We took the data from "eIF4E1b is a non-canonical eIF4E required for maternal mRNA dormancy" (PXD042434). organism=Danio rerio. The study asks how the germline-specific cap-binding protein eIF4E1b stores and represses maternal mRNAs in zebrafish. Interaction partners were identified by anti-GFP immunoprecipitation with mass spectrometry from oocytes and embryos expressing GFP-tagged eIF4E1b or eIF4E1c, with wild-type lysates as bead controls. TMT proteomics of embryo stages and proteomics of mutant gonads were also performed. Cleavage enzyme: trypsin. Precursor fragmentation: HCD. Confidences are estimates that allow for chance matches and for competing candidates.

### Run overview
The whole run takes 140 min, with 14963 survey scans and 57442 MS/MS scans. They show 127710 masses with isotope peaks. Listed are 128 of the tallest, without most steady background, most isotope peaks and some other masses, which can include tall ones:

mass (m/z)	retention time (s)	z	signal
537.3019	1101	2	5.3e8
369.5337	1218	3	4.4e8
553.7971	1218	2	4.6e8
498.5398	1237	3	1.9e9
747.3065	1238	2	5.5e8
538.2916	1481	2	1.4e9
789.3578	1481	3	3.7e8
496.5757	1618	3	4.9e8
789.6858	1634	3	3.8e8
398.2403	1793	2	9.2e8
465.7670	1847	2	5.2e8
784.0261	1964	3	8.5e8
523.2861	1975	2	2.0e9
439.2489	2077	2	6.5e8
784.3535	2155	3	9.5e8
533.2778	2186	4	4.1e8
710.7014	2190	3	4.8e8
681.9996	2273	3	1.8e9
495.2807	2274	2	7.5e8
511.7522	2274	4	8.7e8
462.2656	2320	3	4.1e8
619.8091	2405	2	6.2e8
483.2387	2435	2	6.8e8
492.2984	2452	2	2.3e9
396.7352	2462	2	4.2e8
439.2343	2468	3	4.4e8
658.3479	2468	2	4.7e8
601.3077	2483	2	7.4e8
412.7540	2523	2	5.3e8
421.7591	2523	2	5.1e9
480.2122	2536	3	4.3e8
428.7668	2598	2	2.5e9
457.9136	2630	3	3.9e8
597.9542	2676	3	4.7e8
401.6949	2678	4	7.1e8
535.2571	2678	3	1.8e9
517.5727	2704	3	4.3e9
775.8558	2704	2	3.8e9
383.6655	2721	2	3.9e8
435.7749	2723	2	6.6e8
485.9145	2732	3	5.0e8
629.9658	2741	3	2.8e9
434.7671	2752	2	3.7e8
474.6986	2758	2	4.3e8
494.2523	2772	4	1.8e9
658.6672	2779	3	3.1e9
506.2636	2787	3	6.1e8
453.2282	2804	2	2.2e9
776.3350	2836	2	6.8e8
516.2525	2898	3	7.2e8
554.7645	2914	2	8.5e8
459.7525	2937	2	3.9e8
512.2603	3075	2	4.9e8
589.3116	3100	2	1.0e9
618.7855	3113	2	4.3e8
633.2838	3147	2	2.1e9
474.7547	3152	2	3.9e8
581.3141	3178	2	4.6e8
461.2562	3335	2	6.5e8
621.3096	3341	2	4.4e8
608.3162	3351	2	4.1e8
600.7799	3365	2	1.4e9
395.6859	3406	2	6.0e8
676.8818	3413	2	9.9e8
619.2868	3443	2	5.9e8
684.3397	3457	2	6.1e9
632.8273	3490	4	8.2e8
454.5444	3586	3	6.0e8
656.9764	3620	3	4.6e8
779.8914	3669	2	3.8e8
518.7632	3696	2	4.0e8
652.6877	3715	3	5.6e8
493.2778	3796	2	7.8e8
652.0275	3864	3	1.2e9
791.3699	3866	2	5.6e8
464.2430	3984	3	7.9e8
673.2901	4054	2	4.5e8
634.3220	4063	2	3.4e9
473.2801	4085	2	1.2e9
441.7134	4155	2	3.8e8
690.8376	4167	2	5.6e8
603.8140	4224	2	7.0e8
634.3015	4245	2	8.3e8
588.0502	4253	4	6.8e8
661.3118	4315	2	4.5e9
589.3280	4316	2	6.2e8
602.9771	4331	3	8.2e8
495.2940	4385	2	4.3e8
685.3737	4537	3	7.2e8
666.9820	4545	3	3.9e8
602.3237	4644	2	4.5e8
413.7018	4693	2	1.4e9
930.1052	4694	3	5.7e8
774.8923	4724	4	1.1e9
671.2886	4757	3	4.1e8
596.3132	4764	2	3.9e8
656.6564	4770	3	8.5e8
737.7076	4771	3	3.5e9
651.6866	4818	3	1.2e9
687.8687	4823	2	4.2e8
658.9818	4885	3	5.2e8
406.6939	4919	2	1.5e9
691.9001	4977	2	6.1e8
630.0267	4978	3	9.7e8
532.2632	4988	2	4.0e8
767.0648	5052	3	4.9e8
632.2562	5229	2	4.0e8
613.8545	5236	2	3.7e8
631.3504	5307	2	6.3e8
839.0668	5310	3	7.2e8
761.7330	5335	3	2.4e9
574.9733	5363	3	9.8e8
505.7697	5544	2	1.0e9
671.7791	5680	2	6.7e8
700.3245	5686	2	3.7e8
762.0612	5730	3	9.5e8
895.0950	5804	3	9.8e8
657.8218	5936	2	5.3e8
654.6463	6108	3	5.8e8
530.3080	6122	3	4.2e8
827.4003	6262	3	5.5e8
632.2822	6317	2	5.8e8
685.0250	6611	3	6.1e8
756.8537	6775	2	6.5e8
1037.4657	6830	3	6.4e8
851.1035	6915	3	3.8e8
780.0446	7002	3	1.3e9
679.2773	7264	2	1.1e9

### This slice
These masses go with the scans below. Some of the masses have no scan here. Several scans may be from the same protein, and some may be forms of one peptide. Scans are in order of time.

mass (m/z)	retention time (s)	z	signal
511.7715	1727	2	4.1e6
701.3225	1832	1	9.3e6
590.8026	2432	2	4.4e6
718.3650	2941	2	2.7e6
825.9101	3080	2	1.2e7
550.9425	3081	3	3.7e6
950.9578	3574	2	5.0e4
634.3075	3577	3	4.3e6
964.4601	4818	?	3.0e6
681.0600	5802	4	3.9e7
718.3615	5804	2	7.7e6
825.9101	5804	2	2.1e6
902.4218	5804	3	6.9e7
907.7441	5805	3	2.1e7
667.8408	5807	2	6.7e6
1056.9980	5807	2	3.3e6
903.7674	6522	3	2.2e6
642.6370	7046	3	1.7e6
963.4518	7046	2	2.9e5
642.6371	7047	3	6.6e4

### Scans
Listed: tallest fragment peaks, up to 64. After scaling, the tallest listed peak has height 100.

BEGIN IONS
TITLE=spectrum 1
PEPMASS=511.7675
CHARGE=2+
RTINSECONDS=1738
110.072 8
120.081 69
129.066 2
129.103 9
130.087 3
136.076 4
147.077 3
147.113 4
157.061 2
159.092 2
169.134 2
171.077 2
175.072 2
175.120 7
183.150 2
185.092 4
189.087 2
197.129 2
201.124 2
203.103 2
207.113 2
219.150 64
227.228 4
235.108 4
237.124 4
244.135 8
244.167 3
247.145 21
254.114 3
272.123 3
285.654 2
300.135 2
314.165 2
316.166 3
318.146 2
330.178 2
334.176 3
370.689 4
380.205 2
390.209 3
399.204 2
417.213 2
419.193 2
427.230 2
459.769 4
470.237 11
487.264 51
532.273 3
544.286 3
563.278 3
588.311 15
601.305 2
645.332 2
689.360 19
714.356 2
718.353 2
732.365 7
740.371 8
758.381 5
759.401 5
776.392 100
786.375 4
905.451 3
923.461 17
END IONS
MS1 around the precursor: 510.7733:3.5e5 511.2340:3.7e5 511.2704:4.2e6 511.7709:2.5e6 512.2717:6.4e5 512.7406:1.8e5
Interpreted peaks: 175.120 -> y1 | 390.209 -> y4 | 487.264 -> y5 | 244.135 -> y5²⁺ | 588.311 -> y6 | 689.360 -> y7 | 776.392 -> y8 | 923.461 -> y9 | 247.145 -> b2 | 334.176 -> b3 | 470.237 -> y5-NH3 | 285.654 -> y6-H2O²⁺ | 758.381 -> y8-H2O | 905.451 -> y9-H2O | 316.166 -> b3-H2O | 417.213 -> b4-H2O | 219.150 -> a2 | 171.077 -> int ST-H2O | 185.092 -> int TT-H2O | 189.087 -> int ST | 203.103 -> int TT | 207.113 -> int FS-CO | 235.108 -> int FS | 120.081 -> immonium F
Peptide call: VFSTTPGGTR (prob. 99%)
Source protein: Eukaryotic translation initiation factor 4E-binding protein 3 (eif4ebp3, Q5U3D2)

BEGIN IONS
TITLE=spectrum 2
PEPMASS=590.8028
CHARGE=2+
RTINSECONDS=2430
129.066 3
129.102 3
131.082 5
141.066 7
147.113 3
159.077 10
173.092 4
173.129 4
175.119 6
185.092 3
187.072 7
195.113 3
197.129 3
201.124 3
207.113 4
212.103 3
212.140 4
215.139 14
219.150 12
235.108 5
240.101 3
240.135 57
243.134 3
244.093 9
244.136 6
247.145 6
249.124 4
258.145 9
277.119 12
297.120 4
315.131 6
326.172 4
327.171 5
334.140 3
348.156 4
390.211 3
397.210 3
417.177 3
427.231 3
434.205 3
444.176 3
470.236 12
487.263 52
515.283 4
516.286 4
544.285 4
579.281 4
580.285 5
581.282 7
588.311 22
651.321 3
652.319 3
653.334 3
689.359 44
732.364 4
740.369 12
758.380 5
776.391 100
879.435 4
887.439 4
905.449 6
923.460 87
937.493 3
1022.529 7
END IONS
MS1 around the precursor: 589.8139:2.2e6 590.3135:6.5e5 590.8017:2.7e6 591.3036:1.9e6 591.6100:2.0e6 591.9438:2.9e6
Compared with scan 1, this peptide measures about 158.07 Da heavier. Recurring here: scan 1's y1, y4, y5, y6, y7, y8 and y9.
Interpreted peaks: 175.119 -> y1 | 390.211 -> y4 | 487.263 -> y5 | 588.311 -> y6 | 689.359 -> y7 | 776.391 -> y8 | 923.460 -> y9 | 1022.529 -> y10 | 159.077 -> b2 | 258.145 -> b3 | 470.236 -> y5-NH3 | 758.380 -> y8-H2O | 141.066 -> b2-H2O | 240.135 -> b3-H2O | 131.082 -> a2 | 173.129 -> int TV-CO | 201.124 -> int TV | 207.113 -> int FS-CO | 212.103 -> int PGG | 219.150 -> int VF-CO | 235.108 -> int FS | 247.145 -> int VF
Peptide call: GTVFSTTPGGTR (prob. 99%)
Source protein: Eukaryotic translation initiation factor 4E-binding protein 3 (eif4ebp3, Q5U3D2)

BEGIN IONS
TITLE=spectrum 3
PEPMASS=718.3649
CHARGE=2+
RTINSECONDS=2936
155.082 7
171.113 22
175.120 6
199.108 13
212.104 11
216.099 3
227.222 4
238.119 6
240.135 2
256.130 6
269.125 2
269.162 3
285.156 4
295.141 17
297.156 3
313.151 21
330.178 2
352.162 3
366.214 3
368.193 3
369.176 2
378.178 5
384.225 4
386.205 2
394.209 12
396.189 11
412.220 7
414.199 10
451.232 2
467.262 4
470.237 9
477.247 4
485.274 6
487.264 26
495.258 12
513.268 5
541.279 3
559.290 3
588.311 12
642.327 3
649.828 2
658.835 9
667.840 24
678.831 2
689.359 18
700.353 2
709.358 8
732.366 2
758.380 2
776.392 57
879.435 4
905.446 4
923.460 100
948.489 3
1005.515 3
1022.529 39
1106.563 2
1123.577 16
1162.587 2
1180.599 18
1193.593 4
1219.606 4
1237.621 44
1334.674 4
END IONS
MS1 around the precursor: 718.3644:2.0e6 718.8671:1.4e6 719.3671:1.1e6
Compared with scan 2, the neutral mass is about 255.12 Da heavier. Recurring here: scan 2's y1, y5, y6, y7, y8, y9 and y10. Shifted by that mass: scan 2's b2 to 414.199 (b5 here), b3 to 513.268 (b6 here).
Interpreted peaks: 175.120 -> y1 | 487.264 -> y5 | 588.311 -> y6 | 689.359 -> y7 | 776.392 -> y8 | 923.460 -> y9 | 1022.529 -> y10 | 1123.577 -> y11 | 1180.599 -> y12 | 1237.621 -> y13 | 1334.674 -> y14 | 667.840 -> y14²⁺ | 199.108 -> b2 | 256.130 -> b3 | 313.151 -> b4 | 414.199 -> b5 | 513.268 -> b6 | 470.237 -> y5-NH3 | 758.380 -> y8-H2O | 905.446 -> y9-H2O | 1162.587 -> y12-H2O | 1219.606 -> y13-H2O | 658.835 -> y14-H2O²⁺ | 238.119 -> b3-H2O | 295.141 -> b4-H2O | 396.189 -> b5-H2O | 495.258 -> b6-H2O | 642.327 -> b7-H2O | 171.113 -> a2 | 285.156 -> a4 | 386.205 -> a5 | 485.274 -> a6 | 709.358 -> parent-H2O²⁺ | 155.082 -> int PG | 212.104 -> int PGG | 216.099 -> int GGT | 412.220 -> int PGGTV | 559.290 -> int PGGTVF
Peptide call: TPGGTVFSTTPGGTR (prob. 99%)
Source protein: Eukaryotic translation initiation factor 4E-binding protein 3 (eif4ebp3, Q5U3D2)

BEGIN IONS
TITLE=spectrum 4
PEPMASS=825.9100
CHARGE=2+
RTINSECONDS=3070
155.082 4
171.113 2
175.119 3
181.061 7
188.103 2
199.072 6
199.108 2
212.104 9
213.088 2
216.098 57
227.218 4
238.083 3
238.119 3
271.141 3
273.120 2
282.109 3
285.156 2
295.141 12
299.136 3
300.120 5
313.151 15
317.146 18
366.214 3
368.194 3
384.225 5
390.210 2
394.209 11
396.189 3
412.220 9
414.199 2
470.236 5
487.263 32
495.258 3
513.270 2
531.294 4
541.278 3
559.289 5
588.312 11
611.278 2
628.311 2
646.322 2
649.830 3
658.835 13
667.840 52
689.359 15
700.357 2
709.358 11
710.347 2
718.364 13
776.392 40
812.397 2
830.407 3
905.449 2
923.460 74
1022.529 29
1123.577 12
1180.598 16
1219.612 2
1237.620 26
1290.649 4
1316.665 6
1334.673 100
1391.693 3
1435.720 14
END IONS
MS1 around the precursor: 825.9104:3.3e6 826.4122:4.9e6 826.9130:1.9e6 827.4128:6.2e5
Against scan 3, the neutral mass is about 215.09 Da heavier. The peaks in common include that scan's y8, y9, y10, y11, y12, y13, y14 and y14²⁺. Moved by the same mass: scan 3's b2 to 414.199 (b4 here).
Interpreted peaks: 175.119 -> y1 | 390.210 -> y4 | 487.263 -> y5 | 588.312 -> y6 | 689.359 -> y7 | 776.392 -> y8 | 923.460 -> y9 | 1022.529 -> y10 | 1123.577 -> y11 | 1180.598 -> y12 | 1237.620 -> y13 | 1334.673 -> y14 | 667.840 -> y14²⁺ | 1435.720 -> y15 | 718.364 -> y15²⁺ | 216.098 -> b2 | 317.146 -> b3 | 414.199 -> b4 | 470.236 -> y5-NH3 | 905.449 -> y9-H2O | 1219.612 -> y13-H2O | 1316.665 -> y14-H2O | 658.835 -> y14-H2O²⁺ | 709.358 -> y15-H2O²⁺ | 199.072 -> b2-NH3 | 299.136 -> b3-H2O | 300.120 -> b3-NH3 | 396.189 -> b4-H2O | 611.278 -> b7-H2O | 710.347 -> b8-H2O | 188.103 -> a2 | 155.082 -> int PG | 171.113 -> int TP-CO | 199.108 -> int TP | 212.104 -> int PGG | 313.151 -> int TPGG | 412.220 -> int PGGTV | 559.289 -> int PGGTVF
Peptide call: SQTPGGTVFSTTPGGTR (prob. 99%)
Source protein: Eukaryotic translation initiation factor 4E-binding protein 3 (eif4ebp3, Q5U3D2)

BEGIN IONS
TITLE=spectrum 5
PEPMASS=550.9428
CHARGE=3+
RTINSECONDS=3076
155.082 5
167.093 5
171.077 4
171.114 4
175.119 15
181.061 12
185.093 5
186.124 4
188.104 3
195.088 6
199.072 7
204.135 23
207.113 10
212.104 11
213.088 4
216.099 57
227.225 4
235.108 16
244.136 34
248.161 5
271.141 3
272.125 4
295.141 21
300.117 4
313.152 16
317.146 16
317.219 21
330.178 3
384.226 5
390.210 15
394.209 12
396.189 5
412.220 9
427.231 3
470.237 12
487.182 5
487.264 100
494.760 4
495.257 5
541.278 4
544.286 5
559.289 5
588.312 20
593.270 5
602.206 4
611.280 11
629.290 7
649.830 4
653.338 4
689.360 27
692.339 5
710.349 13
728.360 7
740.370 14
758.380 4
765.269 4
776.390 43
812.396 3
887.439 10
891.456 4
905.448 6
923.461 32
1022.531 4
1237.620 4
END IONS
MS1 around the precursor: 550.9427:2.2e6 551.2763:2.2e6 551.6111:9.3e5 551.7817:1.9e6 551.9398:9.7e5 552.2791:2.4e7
The same neutral mass as scan 4, at another charge and at about the same time. The peaks in common include scan 4's y4, y5, y6, y7, y8, y9, y10 and y13.
Interpreted peaks: 175.119 -> y1 | 390.210 -> y4 | 487.264 -> y5 | 244.136 -> y5²⁺ | 588.312 -> y6 | 689.360 -> y7 | 776.390 -> y8 | 923.461 -> y9 | 1022.531 -> y10 | 1237.620 -> y13 | 216.099 -> b2 | 317.146 -> b3 | 629.290 -> b7 | 728.360 -> b8 | 470.237 -> y5-NH3 | 758.380 -> y8-H2O | 905.448 -> y9-H2O | 199.072 -> b2-NH3 | 300.117 -> b3-NH3 | 396.189 -> b4-H2O | 611.280 -> b7-H2O | 710.349 -> b8-H2O | 188.104 -> a2 | 155.082 -> int PG | 207.113 -> int FS-CO | 212.104 -> int PGG | 235.108 -> int FS | 313.152 -> int TPGG | 412.220 -> int PGGTV | 559.289 -> int PGGTVF
Peptide call: SQTPGGTVFSTTPGGTR (prob. 99%)
Source protein: Eukaryotic translation initiation factor 4E-binding protein 3 (eif4ebp3, Q5U3D2)

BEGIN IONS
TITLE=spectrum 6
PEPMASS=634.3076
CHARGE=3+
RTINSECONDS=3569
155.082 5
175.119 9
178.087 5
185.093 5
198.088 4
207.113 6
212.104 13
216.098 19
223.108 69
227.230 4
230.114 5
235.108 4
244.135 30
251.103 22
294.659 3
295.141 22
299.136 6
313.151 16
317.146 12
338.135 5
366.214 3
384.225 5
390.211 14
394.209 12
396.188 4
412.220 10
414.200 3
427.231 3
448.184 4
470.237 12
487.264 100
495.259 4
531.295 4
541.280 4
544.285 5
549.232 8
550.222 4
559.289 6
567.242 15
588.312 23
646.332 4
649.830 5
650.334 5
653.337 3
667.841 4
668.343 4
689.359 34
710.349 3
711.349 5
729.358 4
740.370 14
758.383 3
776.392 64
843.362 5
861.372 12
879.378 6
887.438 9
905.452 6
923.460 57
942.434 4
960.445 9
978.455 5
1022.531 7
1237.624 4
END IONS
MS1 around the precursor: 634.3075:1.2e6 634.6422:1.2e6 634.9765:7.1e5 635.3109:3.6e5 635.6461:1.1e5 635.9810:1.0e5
Relative to scan 5, this peptide measures about 250.09 Da heavier. Shared peaks include scan 5's y5, y5²⁺, y6, y7, y8, y9, y10 and y13. Shifted by that mass: scan 5's b3 to 567.242 (b5 here), b7 to 879.378 (b9 here), b8 to 978.455 (b10 here).
Interpreted peaks: 175.119 -> y1 | 390.211 -> y4 | 487.264 -> y5 | 244.135 -> y5²⁺ | 588.312 -> y6 | 294.659 -> y6²⁺ | 689.359 -> y7 | 776.392 -> y8 | 923.460 -> y9 | 1022.531 -> y10 | 1237.624 -> y13 | 667.841 -> y14²⁺ | 251.103 -> b2 | 338.135 -> b3 | 567.242 -> b5 | 879.378 -> b9 | 978.455 -> b10 | 470.237 -> y5-NH3 | 758.383 -> y8-H2O | 905.452 -> y9-H2O | 448.184 -> b4-H2O | 549.232 -> b5-H2O | 861.372 -> b9-H2O | 960.445 -> b10-H2O | 223.108 -> a2 | 155.082 -> int PG | 198.088 -> int SQ-H2O | 207.113 -> int FS-CO | 212.104 -> int PGG | 216.098 -> int SQ | 230.114 -> int QT | 235.108 -> int FS | 299.136 -> int SQT-H2O | 313.151 -> int TPGG | 317.146 -> int SQT | 412.220 -> int PGGTV | 414.200 -> int SQTP | 559.289 -> int PGGTVF | 668.343 -> y14²⁺+i
Peptide call: SYSQTPGGTVFSTTPGGTR (prob. 99%)
Source protein: Eukaryotic translation initiation factor 4E-binding protein 3 (eif4ebp3, Q5U3D2)

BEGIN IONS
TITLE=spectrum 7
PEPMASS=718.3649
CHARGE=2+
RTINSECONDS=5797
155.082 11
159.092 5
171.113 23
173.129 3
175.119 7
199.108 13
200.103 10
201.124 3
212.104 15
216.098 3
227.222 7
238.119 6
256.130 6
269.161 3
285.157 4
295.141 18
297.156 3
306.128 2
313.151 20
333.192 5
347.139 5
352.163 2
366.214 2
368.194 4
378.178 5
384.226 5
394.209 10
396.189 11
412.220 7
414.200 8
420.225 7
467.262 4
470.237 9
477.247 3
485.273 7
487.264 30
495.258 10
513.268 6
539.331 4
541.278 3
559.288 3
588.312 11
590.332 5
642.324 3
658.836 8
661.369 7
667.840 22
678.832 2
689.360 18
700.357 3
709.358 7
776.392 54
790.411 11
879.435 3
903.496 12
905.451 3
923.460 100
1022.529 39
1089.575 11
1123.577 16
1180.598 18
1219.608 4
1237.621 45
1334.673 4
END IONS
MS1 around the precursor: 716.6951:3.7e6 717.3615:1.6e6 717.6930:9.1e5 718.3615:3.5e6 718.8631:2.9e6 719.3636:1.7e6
The same precursor as scan 3, but 48 min later. Shared peaks include that scan's y8, y9, y10, y11, y12, y13, y14 and y14²⁺.
Interpreted peaks: 175.119 -> y1 | 333.192 -> y3 | 487.264 -> y5 | 588.312 -> y6 | 689.360 -> y7 | 776.392 -> y8 | 923.460 -> y9 | 1022.529 -> y10 | 1123.577 -> y11 | 1180.598 -> y12 | 1237.621 -> y13 | 1334.673 -> y14 | 667.840 -> y14²⁺ | 199.108 -> b2 | 256.130 -> b3 | 313.151 -> b4 | 414.200 -> b5 | 513.268 -> b6 | 470.237 -> y5-NH3 | 905.451 -> y9-H2O | 1219.608 -> y13-H2O | 658.836 -> y14-H2O²⁺ | 238.119 -> b3-H2O | 295.141 -> b4-H2O | 396.189 -> b5-H2O | 495.258 -> b6-H2O | 642.324 -> b7-H2O | 171.113 -> a2 | 285.157 -> a4 | 485.273 -> a6 | 709.358 -> parent-H2O²⁺ | 155.082 -> int PG | 173.129 -> int TV-CO | 201.124 -> int TV | 212.104 -> int PGG | 216.098 -> int GGT | 412.220 -> int PGGTV | 559.288 -> int PGGTVF
Peptide call: TPGGTVFSTTPGGTR (prob. 99%)
Source protein: Eukaryotic translation initiation factor 4E-binding protein 3 (eif4ebp3, Q5U3D2)

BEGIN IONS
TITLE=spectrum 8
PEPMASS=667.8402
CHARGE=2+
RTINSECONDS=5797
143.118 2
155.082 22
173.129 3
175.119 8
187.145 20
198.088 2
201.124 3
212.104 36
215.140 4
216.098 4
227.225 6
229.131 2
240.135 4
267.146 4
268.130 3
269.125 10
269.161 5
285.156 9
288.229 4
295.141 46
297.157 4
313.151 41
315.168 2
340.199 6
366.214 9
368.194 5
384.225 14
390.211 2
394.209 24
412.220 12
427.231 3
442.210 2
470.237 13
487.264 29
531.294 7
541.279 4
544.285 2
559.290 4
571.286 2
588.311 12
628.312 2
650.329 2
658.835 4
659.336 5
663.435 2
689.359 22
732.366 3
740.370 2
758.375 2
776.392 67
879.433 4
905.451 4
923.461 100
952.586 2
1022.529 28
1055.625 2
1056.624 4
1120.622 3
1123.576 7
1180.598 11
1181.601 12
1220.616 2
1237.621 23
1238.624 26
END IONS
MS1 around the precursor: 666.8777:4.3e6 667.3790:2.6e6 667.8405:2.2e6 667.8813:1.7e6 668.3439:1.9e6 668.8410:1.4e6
Relative to scan 3, the neutral mass is about 101.05 Da lighter. Recurring here: that scan's y6, y7, y8, y9, y10, y11, y12 and y13. Moved by the same mass: that scan's b3 to 155.082 (b2 here), b4 to 212.104 (b3 here), b5 to 313.151 (b4 here), b6 to 412.220 (b5 here).
Interpreted peaks: 175.119 -> y1 | 390.211 -> y4 | 487.264 -> y5 | 588.311 -> y6 | 689.359 -> y7 | 776.392 -> y8 | 923.461 -> y9 | 1022.529 -> y10 | 1123.576 -> y11 | 1180.598 -> y12 | 1237.621 -> y13 | 155.082 -> b2 | 212.104 -> b3 | 313.151 -> b4 | 412.220 -> b5 | 559.290 -> b6 | 470.237 -> y5-NH3 | 571.286 -> y6-NH3 | 758.375 -> y8-H2O | 905.451 -> y9-H2O | 295.141 -> b4-H2O | 394.209 -> b5-H2O | 541.279 -> b6-H2O | 628.312 -> b7-H2O | 285.156 -> a4 | 384.225 -> a5 | 531.294 -> a6 | 658.835 -> parent-H2O²⁺ | 173.129 -> int TV-CO | 198.088 -> int GGT-H2O | 201.124 -> int TV | 216.098 -> int GGT | 315.168 -> int GGTV | 659.336 -> parent-H2O²⁺+i | 1181.601 -> y12+i | 1238.624 -> y13+i
Peptide call: PGGTVFSTTPGGTR (prob. 99%)
Source protein: Eukaryotic translation initiation factor 4E-binding protein 3 (eif4ebp3, Q5U3D2)

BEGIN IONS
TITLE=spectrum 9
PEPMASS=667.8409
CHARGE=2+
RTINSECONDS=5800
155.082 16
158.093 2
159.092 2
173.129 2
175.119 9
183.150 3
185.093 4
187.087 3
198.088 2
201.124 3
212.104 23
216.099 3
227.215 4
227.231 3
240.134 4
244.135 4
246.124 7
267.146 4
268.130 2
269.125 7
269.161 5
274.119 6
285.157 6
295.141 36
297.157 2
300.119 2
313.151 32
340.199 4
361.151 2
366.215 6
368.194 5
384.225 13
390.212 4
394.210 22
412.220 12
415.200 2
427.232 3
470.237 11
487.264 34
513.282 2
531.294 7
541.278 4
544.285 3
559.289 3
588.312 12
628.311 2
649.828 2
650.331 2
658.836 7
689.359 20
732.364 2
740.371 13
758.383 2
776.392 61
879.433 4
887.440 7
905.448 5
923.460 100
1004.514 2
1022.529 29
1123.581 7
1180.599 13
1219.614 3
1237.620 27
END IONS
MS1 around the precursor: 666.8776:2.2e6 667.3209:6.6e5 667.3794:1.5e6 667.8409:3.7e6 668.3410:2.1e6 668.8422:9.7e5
Same precursor as scan 8 and at about the same time. Shared peaks include scan 8's y6, y7, y8, y9, y10, y11, y12 and y13.
Interpreted peaks: 175.119 -> y1 | 390.212 -> y4 | 487.264 -> y5 | 588.312 -> y6 | 689.359 -> y7 | 776.392 -> y8 | 923.460 -> y9 | 1022.529 -> y10 | 1123.581 -> y11 | 1180.599 -> y12 | 1237.620 -> y13 | 155.082 -> b2 | 212.104 -> b3 | 313.151 -> b4 | 412.220 -> b5 | 559.289 -> b6 | 158.093 -> y1-NH3 | 470.237 -> y5-NH3 | 758.383 -> y8-H2O | 905.448 -> y9-H2O | 1004.514 -> y10-H2O | 1219.614 -> y13-H2O | 295.141 -> b4-H2O | 394.210 -> b5-H2O | 541.278 -> b6-H2O | 628.311 -> b7-H2O | 285.157 -> a4 | 384.225 -> a5 | 531.294 -> a6 | 658.836 -> parent-H2O²⁺ | 173.129 -> int TV-CO | 198.088 -> int GGT-H2O | 201.124 -> int TV | 216.099 -> int GGT
Peptide call: PGGTVFSTTPGGTR (prob. 99%)
Source protein: Eukaryotic translation initiation factor 4E-binding protein 3 (eif4ebp3, Q5U3D2)

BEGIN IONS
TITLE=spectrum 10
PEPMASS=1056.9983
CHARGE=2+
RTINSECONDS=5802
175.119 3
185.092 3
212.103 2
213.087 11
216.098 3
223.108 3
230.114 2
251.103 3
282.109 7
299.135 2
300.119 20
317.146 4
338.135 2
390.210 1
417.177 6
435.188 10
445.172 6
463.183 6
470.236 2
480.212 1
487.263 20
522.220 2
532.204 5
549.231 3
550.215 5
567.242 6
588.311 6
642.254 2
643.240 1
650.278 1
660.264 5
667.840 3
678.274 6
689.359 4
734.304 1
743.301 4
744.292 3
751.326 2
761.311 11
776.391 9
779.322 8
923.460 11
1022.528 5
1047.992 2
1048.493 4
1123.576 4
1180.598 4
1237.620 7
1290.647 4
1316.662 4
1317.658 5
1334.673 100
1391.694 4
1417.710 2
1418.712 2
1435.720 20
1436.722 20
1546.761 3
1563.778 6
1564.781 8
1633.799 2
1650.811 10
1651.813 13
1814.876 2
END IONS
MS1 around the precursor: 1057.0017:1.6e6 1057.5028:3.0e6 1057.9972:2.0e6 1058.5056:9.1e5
Against scan 6, the neutral mass is about 212.08 Da heavier. Recurring here: scan 6's y5, y6, y7, y8, y9, y10, y13 and y14²⁺. Shifted by that mass: that scan's b2 to 463.183 (b4 here), b3 to 550.215 (b5 here), b5 to 779.322 (b7 here).
Interpreted peaks: 175.119 -> y1 | 390.210 -> y4 | 487.263 -> y5 | 588.311 -> y6 | 689.359 -> y7 | 776.391 -> y8 | 923.460 -> y9 | 1022.528 -> y10 | 1123.576 -> y11 | 1180.598 -> y12 | 1237.620 -> y13 | 1334.673 -> y14 | 667.840 -> y14²⁺ | 1435.720 -> y15 | 1563.778 -> y16 | 1650.811 -> y17 | 213.087 -> b2 | 300.119 -> b3 | 463.183 -> b4 | 550.215 -> b5 | 678.274 -> b6 | 779.322 -> b7 | 470.236 -> y5-NH3 | 1316.662 -> y14-H2O | 1417.710 -> y15-H2O | 1546.761 -> y16-NH3 | 1633.799 -> y17-NH3 | 282.109 -> b3-H2O | 445.172 -> b4-H2O | 532.204 -> b5-H2O | 660.264 -> b6-H2O | 761.311 -> b7-H2O | 185.092 -> a2 | 435.188 -> a4 | 522.220 -> a5 | 650.278 -> a6 | 751.326 -> a7 | 1047.992 -> parent-H2O²⁺ | 1048.493 -> parent-NH3²⁺ | 212.103 -> int PGG | 216.098 -> int SQ | 223.108 -> int SY-CO | 230.114 -> int QT | 251.103 -> int SY | 299.135 -> int SQT-H2O | 317.146 -> int SQT | 338.135 -> int SYS | 480.212 -> int YSQT | 1317.658 -> y14-H2O+i | 1418.712 -> y15-H2O+i | 1436.722 -> y15+i | 1564.781 -> y16+i | 1651.813 -> y17+i
Peptide call: PDSYSQTPGGTVFSTTPGGTR (prob. 99%)
Source protein: Eukaryotic translation initiation factor 4E-binding protein 3 (eif4ebp3, Q5U3D2)

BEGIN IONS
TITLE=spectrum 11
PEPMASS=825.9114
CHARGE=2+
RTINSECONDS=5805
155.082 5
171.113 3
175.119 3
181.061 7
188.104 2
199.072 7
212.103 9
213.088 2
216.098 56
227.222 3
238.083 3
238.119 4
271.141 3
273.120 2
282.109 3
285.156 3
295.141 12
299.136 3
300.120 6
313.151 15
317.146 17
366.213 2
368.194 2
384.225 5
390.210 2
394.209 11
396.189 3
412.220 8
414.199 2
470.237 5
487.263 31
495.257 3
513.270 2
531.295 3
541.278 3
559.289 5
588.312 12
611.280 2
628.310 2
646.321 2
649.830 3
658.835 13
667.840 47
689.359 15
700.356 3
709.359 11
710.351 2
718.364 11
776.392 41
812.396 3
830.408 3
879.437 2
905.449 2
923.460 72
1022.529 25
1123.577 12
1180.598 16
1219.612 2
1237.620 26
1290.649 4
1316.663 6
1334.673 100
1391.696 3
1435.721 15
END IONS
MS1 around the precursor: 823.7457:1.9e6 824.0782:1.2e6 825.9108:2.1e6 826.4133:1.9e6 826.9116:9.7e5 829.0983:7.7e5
The same neutral mass as scan 5, at another charge, but 45 min later. Shared peaks include scan 5's y4, y5, y6, y7, y8, y9, y10 and y13.
Interpreted peaks: 175.119 -> y1 | 390.210 -> y4 | 487.263 -> y5 | 588.312 -> y6 | 689.359 -> y7 | 776.392 -> y8 | 923.460 -> y9 | 1022.529 -> y10 | 1123.577 -> y11 | 1180.598 -> y12 | 1237.620 -> y13 | 1334.673 -> y14 | 667.840 -> y14²⁺ | 1435.721 -> y15 | 718.364 -> y15²⁺ | 216.098 -> b2 | 317.146 -> b3 | 414.199 -> b4 | 470.237 -> y5-NH3 | 905.449 -> y9-H2O | 1219.612 -> y13-H2O | 1316.663 -> y14-H2O | 658.835 -> y14-H2O²⁺ | 709.359 -> y15-H2O²⁺ | 199.072 -> b2-NH3 | 299.136 -> b3-H2O | 300.120 -> b3-NH3 | 396.189 -> b4-H2O | 611.280 -> b7-H2O | 710.351 -> b8-H2O | 188.104 -> a2 | 155.082 -> int PG | 212.103 -> int PGG | 313.151 -> int TPGG | 412.220 -> int PGGTV | 559.289 -> int PGGTVF
Peptide call: SQTPGGTVFSTTPGGTR (prob. 99%)
Source protein: Eukaryotic translation initiation factor 4E-binding protein 3 (eif4ebp3, Q5U3D2)

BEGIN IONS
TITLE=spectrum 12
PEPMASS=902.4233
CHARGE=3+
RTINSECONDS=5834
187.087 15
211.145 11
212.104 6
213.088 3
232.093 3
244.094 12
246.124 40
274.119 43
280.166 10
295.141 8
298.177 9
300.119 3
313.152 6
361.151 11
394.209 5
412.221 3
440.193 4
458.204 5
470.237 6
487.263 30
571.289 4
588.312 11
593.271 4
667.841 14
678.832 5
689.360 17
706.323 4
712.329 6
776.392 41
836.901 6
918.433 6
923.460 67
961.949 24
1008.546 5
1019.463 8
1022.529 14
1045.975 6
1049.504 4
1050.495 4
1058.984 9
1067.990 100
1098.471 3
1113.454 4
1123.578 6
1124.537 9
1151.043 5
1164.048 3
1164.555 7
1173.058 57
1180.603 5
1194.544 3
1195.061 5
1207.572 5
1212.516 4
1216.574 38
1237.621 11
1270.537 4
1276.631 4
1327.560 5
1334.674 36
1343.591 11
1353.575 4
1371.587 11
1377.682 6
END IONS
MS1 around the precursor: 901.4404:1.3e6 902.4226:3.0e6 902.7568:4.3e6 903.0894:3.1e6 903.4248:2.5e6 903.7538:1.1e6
Interpreted peaks: none
Peptide call: unidentified

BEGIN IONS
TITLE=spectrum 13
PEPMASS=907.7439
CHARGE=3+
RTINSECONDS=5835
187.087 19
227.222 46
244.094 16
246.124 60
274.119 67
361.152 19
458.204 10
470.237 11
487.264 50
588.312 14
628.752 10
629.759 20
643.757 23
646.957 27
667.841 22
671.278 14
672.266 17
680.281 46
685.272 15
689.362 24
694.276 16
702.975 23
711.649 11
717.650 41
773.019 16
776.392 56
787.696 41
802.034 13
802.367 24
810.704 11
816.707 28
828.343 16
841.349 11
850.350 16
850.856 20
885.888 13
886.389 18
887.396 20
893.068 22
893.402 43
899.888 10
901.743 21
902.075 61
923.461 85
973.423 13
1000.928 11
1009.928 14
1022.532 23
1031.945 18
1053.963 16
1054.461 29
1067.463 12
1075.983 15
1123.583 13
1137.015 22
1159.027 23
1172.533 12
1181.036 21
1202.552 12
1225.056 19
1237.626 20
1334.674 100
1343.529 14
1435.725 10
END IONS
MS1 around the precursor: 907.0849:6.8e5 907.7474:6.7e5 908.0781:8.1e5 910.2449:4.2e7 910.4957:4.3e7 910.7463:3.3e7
Against scan 10, the neutral mass is about 608.23 Da heavier. The two peak together, so the shorter may have broken off the longer in the ion source. Shared peaks include scan 10's y8, y9, y10, y11, y13, y14, y14²⁺ and y15.
Interpreted peaks: 487.264 -> y5 | 588.312 -> y6 | 689.362 -> y7 | 776.392 -> y8 | 923.461 -> y9 | 1022.532 -> y10 | 1123.583 -> y11 | 1237.626 -> y13 | 1334.674 -> y14 | 667.841 -> y14²⁺ | 1435.725 -> y15 | 1181.036 -> y23²⁺ | 787.696 -> y23³⁺ | 816.707 -> y24³⁺ | 274.119 -> b2 | 361.152 -> b3 | 458.204 -> b4 | 470.237 -> y5-NH3 | 1067.463 -> y21-NH3²⁺ | 1172.533 -> y23-NH3²⁺ | 246.124 -> a2 | 901.743 -> parent-H2O³⁺ | 902.075 -> parent-NH3³⁺
Peptide call: SWSPLPDSYSQTPGGTVFSTTPGGTR with a calcium ion in place of two protons (+37.947 Da); the site is not settled (prob. 90%)
Source protein: Eukaryotic translation initiation factor 4E-binding protein 3 (eif4ebp3, Q5U3D2)

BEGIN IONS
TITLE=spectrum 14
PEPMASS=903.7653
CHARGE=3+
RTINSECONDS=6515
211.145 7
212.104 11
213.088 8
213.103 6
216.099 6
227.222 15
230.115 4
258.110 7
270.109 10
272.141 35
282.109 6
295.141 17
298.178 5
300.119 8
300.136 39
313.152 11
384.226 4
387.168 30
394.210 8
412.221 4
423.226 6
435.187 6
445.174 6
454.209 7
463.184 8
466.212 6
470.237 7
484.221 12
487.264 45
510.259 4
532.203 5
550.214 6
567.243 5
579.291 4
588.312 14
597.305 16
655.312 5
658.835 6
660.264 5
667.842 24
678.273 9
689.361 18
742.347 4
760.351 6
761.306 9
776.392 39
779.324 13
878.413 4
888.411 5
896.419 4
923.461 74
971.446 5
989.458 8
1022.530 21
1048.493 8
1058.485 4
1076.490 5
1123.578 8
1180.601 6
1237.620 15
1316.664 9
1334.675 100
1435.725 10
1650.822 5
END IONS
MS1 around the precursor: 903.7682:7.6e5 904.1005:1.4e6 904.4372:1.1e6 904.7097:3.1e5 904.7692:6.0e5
Against scan 13, this peptide measures about 11.94 Da lighter. Recurring here: that scan's y8, y9, y10, y11, y13, y14, y14²⁺ and y15.
Interpreted peaks: 487.264 -> y5 | 588.312 -> y6 | 689.361 -> y7 | 776.392 -> y8 | 923.461 -> y9 | 1022.530 -> y10 | 1123.578 -> y11 | 1180.601 -> y12 | 1237.620 -> y13 | 1334.675 -> y14 | 667.842 -> y14²⁺ | 1435.725 -> y15 | 1650.822 -> y17 | 300.136 -> b2 | 387.168 -> b3 | 484.221 -> b4 | 597.305 -> b5 | 896.419 -> b8 | 470.237 -> y5-NH3 | 1316.664 -> y14-H2O | 658.835 -> y14-H2O²⁺ | 1048.493 -> y21-NH3²⁺ | 466.212 -> b4-H2O | 579.291 -> b5-H2O | 878.413 -> b8-H2O | 272.141 -> a2 | 211.145 -> int PL | 212.104 -> int PGG | 213.088 -> int PD | 216.099 -> int SQ | 230.115 -> int QT | 282.109 -> int PDS-H2O | 298.178 -> int SPL | 300.119 -> int PDS | 313.152 -> int TPGG | 412.221 -> int PGGTV | 423.226 -> int PLPD | 463.184 -> int PDSY | 510.259 -> int PLPDS | 550.214 -> int PDSYS | 678.273 -> int PDSYSQ
Peptide call: [+26.0157]-SWSPLPDSYSQTPGGTVFSTTPGGTR (prob. 85%); alternatively another sequence or form (prob. 15%)
Source protein: Eukaryotic translation initiation factor 4E-binding protein 3 (eif4ebp3, Q5U3D2)

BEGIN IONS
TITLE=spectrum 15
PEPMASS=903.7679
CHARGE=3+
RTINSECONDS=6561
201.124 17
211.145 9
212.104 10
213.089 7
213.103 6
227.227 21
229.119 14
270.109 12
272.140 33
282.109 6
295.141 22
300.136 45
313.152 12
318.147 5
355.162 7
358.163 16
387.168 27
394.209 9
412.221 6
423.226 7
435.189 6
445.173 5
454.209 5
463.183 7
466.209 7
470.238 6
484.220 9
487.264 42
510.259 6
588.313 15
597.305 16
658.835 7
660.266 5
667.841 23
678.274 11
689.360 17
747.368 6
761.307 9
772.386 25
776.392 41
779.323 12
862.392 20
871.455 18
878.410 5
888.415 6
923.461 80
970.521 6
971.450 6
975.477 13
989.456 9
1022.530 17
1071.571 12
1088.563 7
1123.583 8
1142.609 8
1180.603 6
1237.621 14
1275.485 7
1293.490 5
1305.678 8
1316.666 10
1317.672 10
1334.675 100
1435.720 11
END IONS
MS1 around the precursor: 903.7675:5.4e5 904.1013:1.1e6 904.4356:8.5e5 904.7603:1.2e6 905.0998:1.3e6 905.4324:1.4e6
Same precursor as scan 14. The peaks in common include that scan's y9, y10, y11, y12, y13, y14, y14²⁺ and y15.
Interpreted peaks: 487.264 -> y5 | 588.313 -> y6 | 689.360 -> y7 | 776.392 -> y8 | 923.461 -> y9 | 1022.530 -> y10 | 1123.583 -> y11 | 1180.603 -> y12 | 1237.621 -> y13 | 1334.675 -> y14 | 667.841 -> y14²⁺ | 1435.720 -> y15 | 300.136 -> b2 | 387.168 -> b3 | 484.220 -> b4 | 597.305 -> b5 | 470.238 -> y5-NH3 | 1316.666 -> y14-H2O | 658.835 -> y14-H2O²⁺ | 466.209 -> b4-H2O | 878.410 -> b8-H2O | 272.140 -> a2 | 201.124 -> int TV | 211.145 -> int PL | 212.104 -> int PGG | 213.089 -> int PD | 313.152 -> int TPGG | 412.221 -> int PGGTV | 423.226 -> int PLPD | 463.183 -> int PDSY | 510.259 -> int PLPDS | 678.274 -> int PDSYSQ | 1317.672 -> y14-H2O+i
Peptide call: [+26.0157]-SWSPLPDSYSQTPGGTVFSTTPGGTR (prob. 85%); alternatively another sequence or form (prob. 15%)
Source protein: Eukaryotic translation initiation factor 4E-binding protein 3 (eif4ebp3, Q5U3D2)

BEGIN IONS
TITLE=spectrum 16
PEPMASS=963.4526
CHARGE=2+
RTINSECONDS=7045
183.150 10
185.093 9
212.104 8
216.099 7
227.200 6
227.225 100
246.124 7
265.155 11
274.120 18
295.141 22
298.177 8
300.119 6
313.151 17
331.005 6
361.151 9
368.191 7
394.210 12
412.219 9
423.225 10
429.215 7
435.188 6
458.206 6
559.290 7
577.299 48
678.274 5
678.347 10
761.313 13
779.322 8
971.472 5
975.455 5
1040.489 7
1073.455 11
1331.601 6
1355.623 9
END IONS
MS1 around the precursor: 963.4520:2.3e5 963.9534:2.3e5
Compared with scan 13, the neutral mass is about 795.32 Da lighter. Recurring here: that scan's b2, b3 and b4.
Interpreted peaks: 265.155 -> y2 | 423.225 -> y4 | 577.299 -> y6 | 678.347 -> y7 | 1355.623 -> y13 | 274.120 -> b2 | 361.151 -> b3 | 458.206 -> b4 | 559.290 -> y6-H2O | 1331.601 -> b12-H2O | 246.124 -> a2 | 212.104 -> int PGG | 216.099 -> int GGT | 298.177 -> int SPL | 300.119 -> int PDS | 313.151 -> int TPGG | 412.219 -> int PGGTV | 678.274 -> int PDSYSQ
Peptide call: SWSPLPDSYSQTPGGTVF (prob. 90%)
Source protein: Eukaryotic translation initiation factor 4E-binding protein 3 (eif4ebp3, Q5U3D2)

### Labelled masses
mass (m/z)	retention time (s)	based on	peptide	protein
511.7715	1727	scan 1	VFSTTPGGTR	eif4ebp3
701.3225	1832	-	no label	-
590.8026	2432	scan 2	GTVFSTTPGGTR	eif4ebp3
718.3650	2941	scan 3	TPGGTVFSTTPGGTR	eif4ebp3
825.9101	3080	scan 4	SQTPGGTVFSTTPGGTR	eif4ebp3
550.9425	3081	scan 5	SQTPGGTVFSTTPGGTR	eif4ebp3
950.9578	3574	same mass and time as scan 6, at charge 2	SYSQTPGGTVFSTTPGGTR	eif4ebp3
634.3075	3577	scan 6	SYSQTPGGTVFSTTPGGTR	eif4ebp3
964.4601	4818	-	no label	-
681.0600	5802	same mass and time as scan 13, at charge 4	SWSPLPDSYSQTPGGTVFSTTPGGTR and a calcium ion in place of two protons (+37.947 Da), position not fixed by the fragments	eif4ebp3
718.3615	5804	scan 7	TPGGTVFSTTPGGTR	eif4ebp3
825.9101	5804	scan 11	SQTPGGTVFSTTPGGTR	eif4ebp3
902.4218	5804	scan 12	no label	-
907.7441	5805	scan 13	SWSPLPDSYSQTPGGTVFSTTPGGTR, carrying a calcium ion in place of two protons (+37.947 Da) at an undetermined site	eif4ebp3
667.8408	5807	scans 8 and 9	PGGTVFSTTPGGTR	eif4ebp3
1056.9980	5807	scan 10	PDSYSQTPGGTVFSTTPGGTR	eif4ebp3
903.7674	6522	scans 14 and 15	[+26.0157]-SWSPLPDSYSQTPGGTVFSTTPGGTR	eif4ebp3
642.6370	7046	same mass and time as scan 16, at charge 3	SWSPLPDSYSQTPGGTVF	eif4ebp3
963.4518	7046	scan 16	SWSPLPDSYSQTPGGTVF	eif4ebp3
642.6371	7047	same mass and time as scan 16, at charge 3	SWSPLPDSYSQTPGGTVF	eif4ebp3

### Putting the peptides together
- Scans 1, 2, 3, 4, 5, 6, 7, 8, 9, 10, 11, 13, 14, 15 and 16: 9 peptides of Eukaryotic translation initiation factor 4E-binding protein 3 (eif4ebp3, Q5U3D2). These scans cover residues 21-46 of its 104 residues.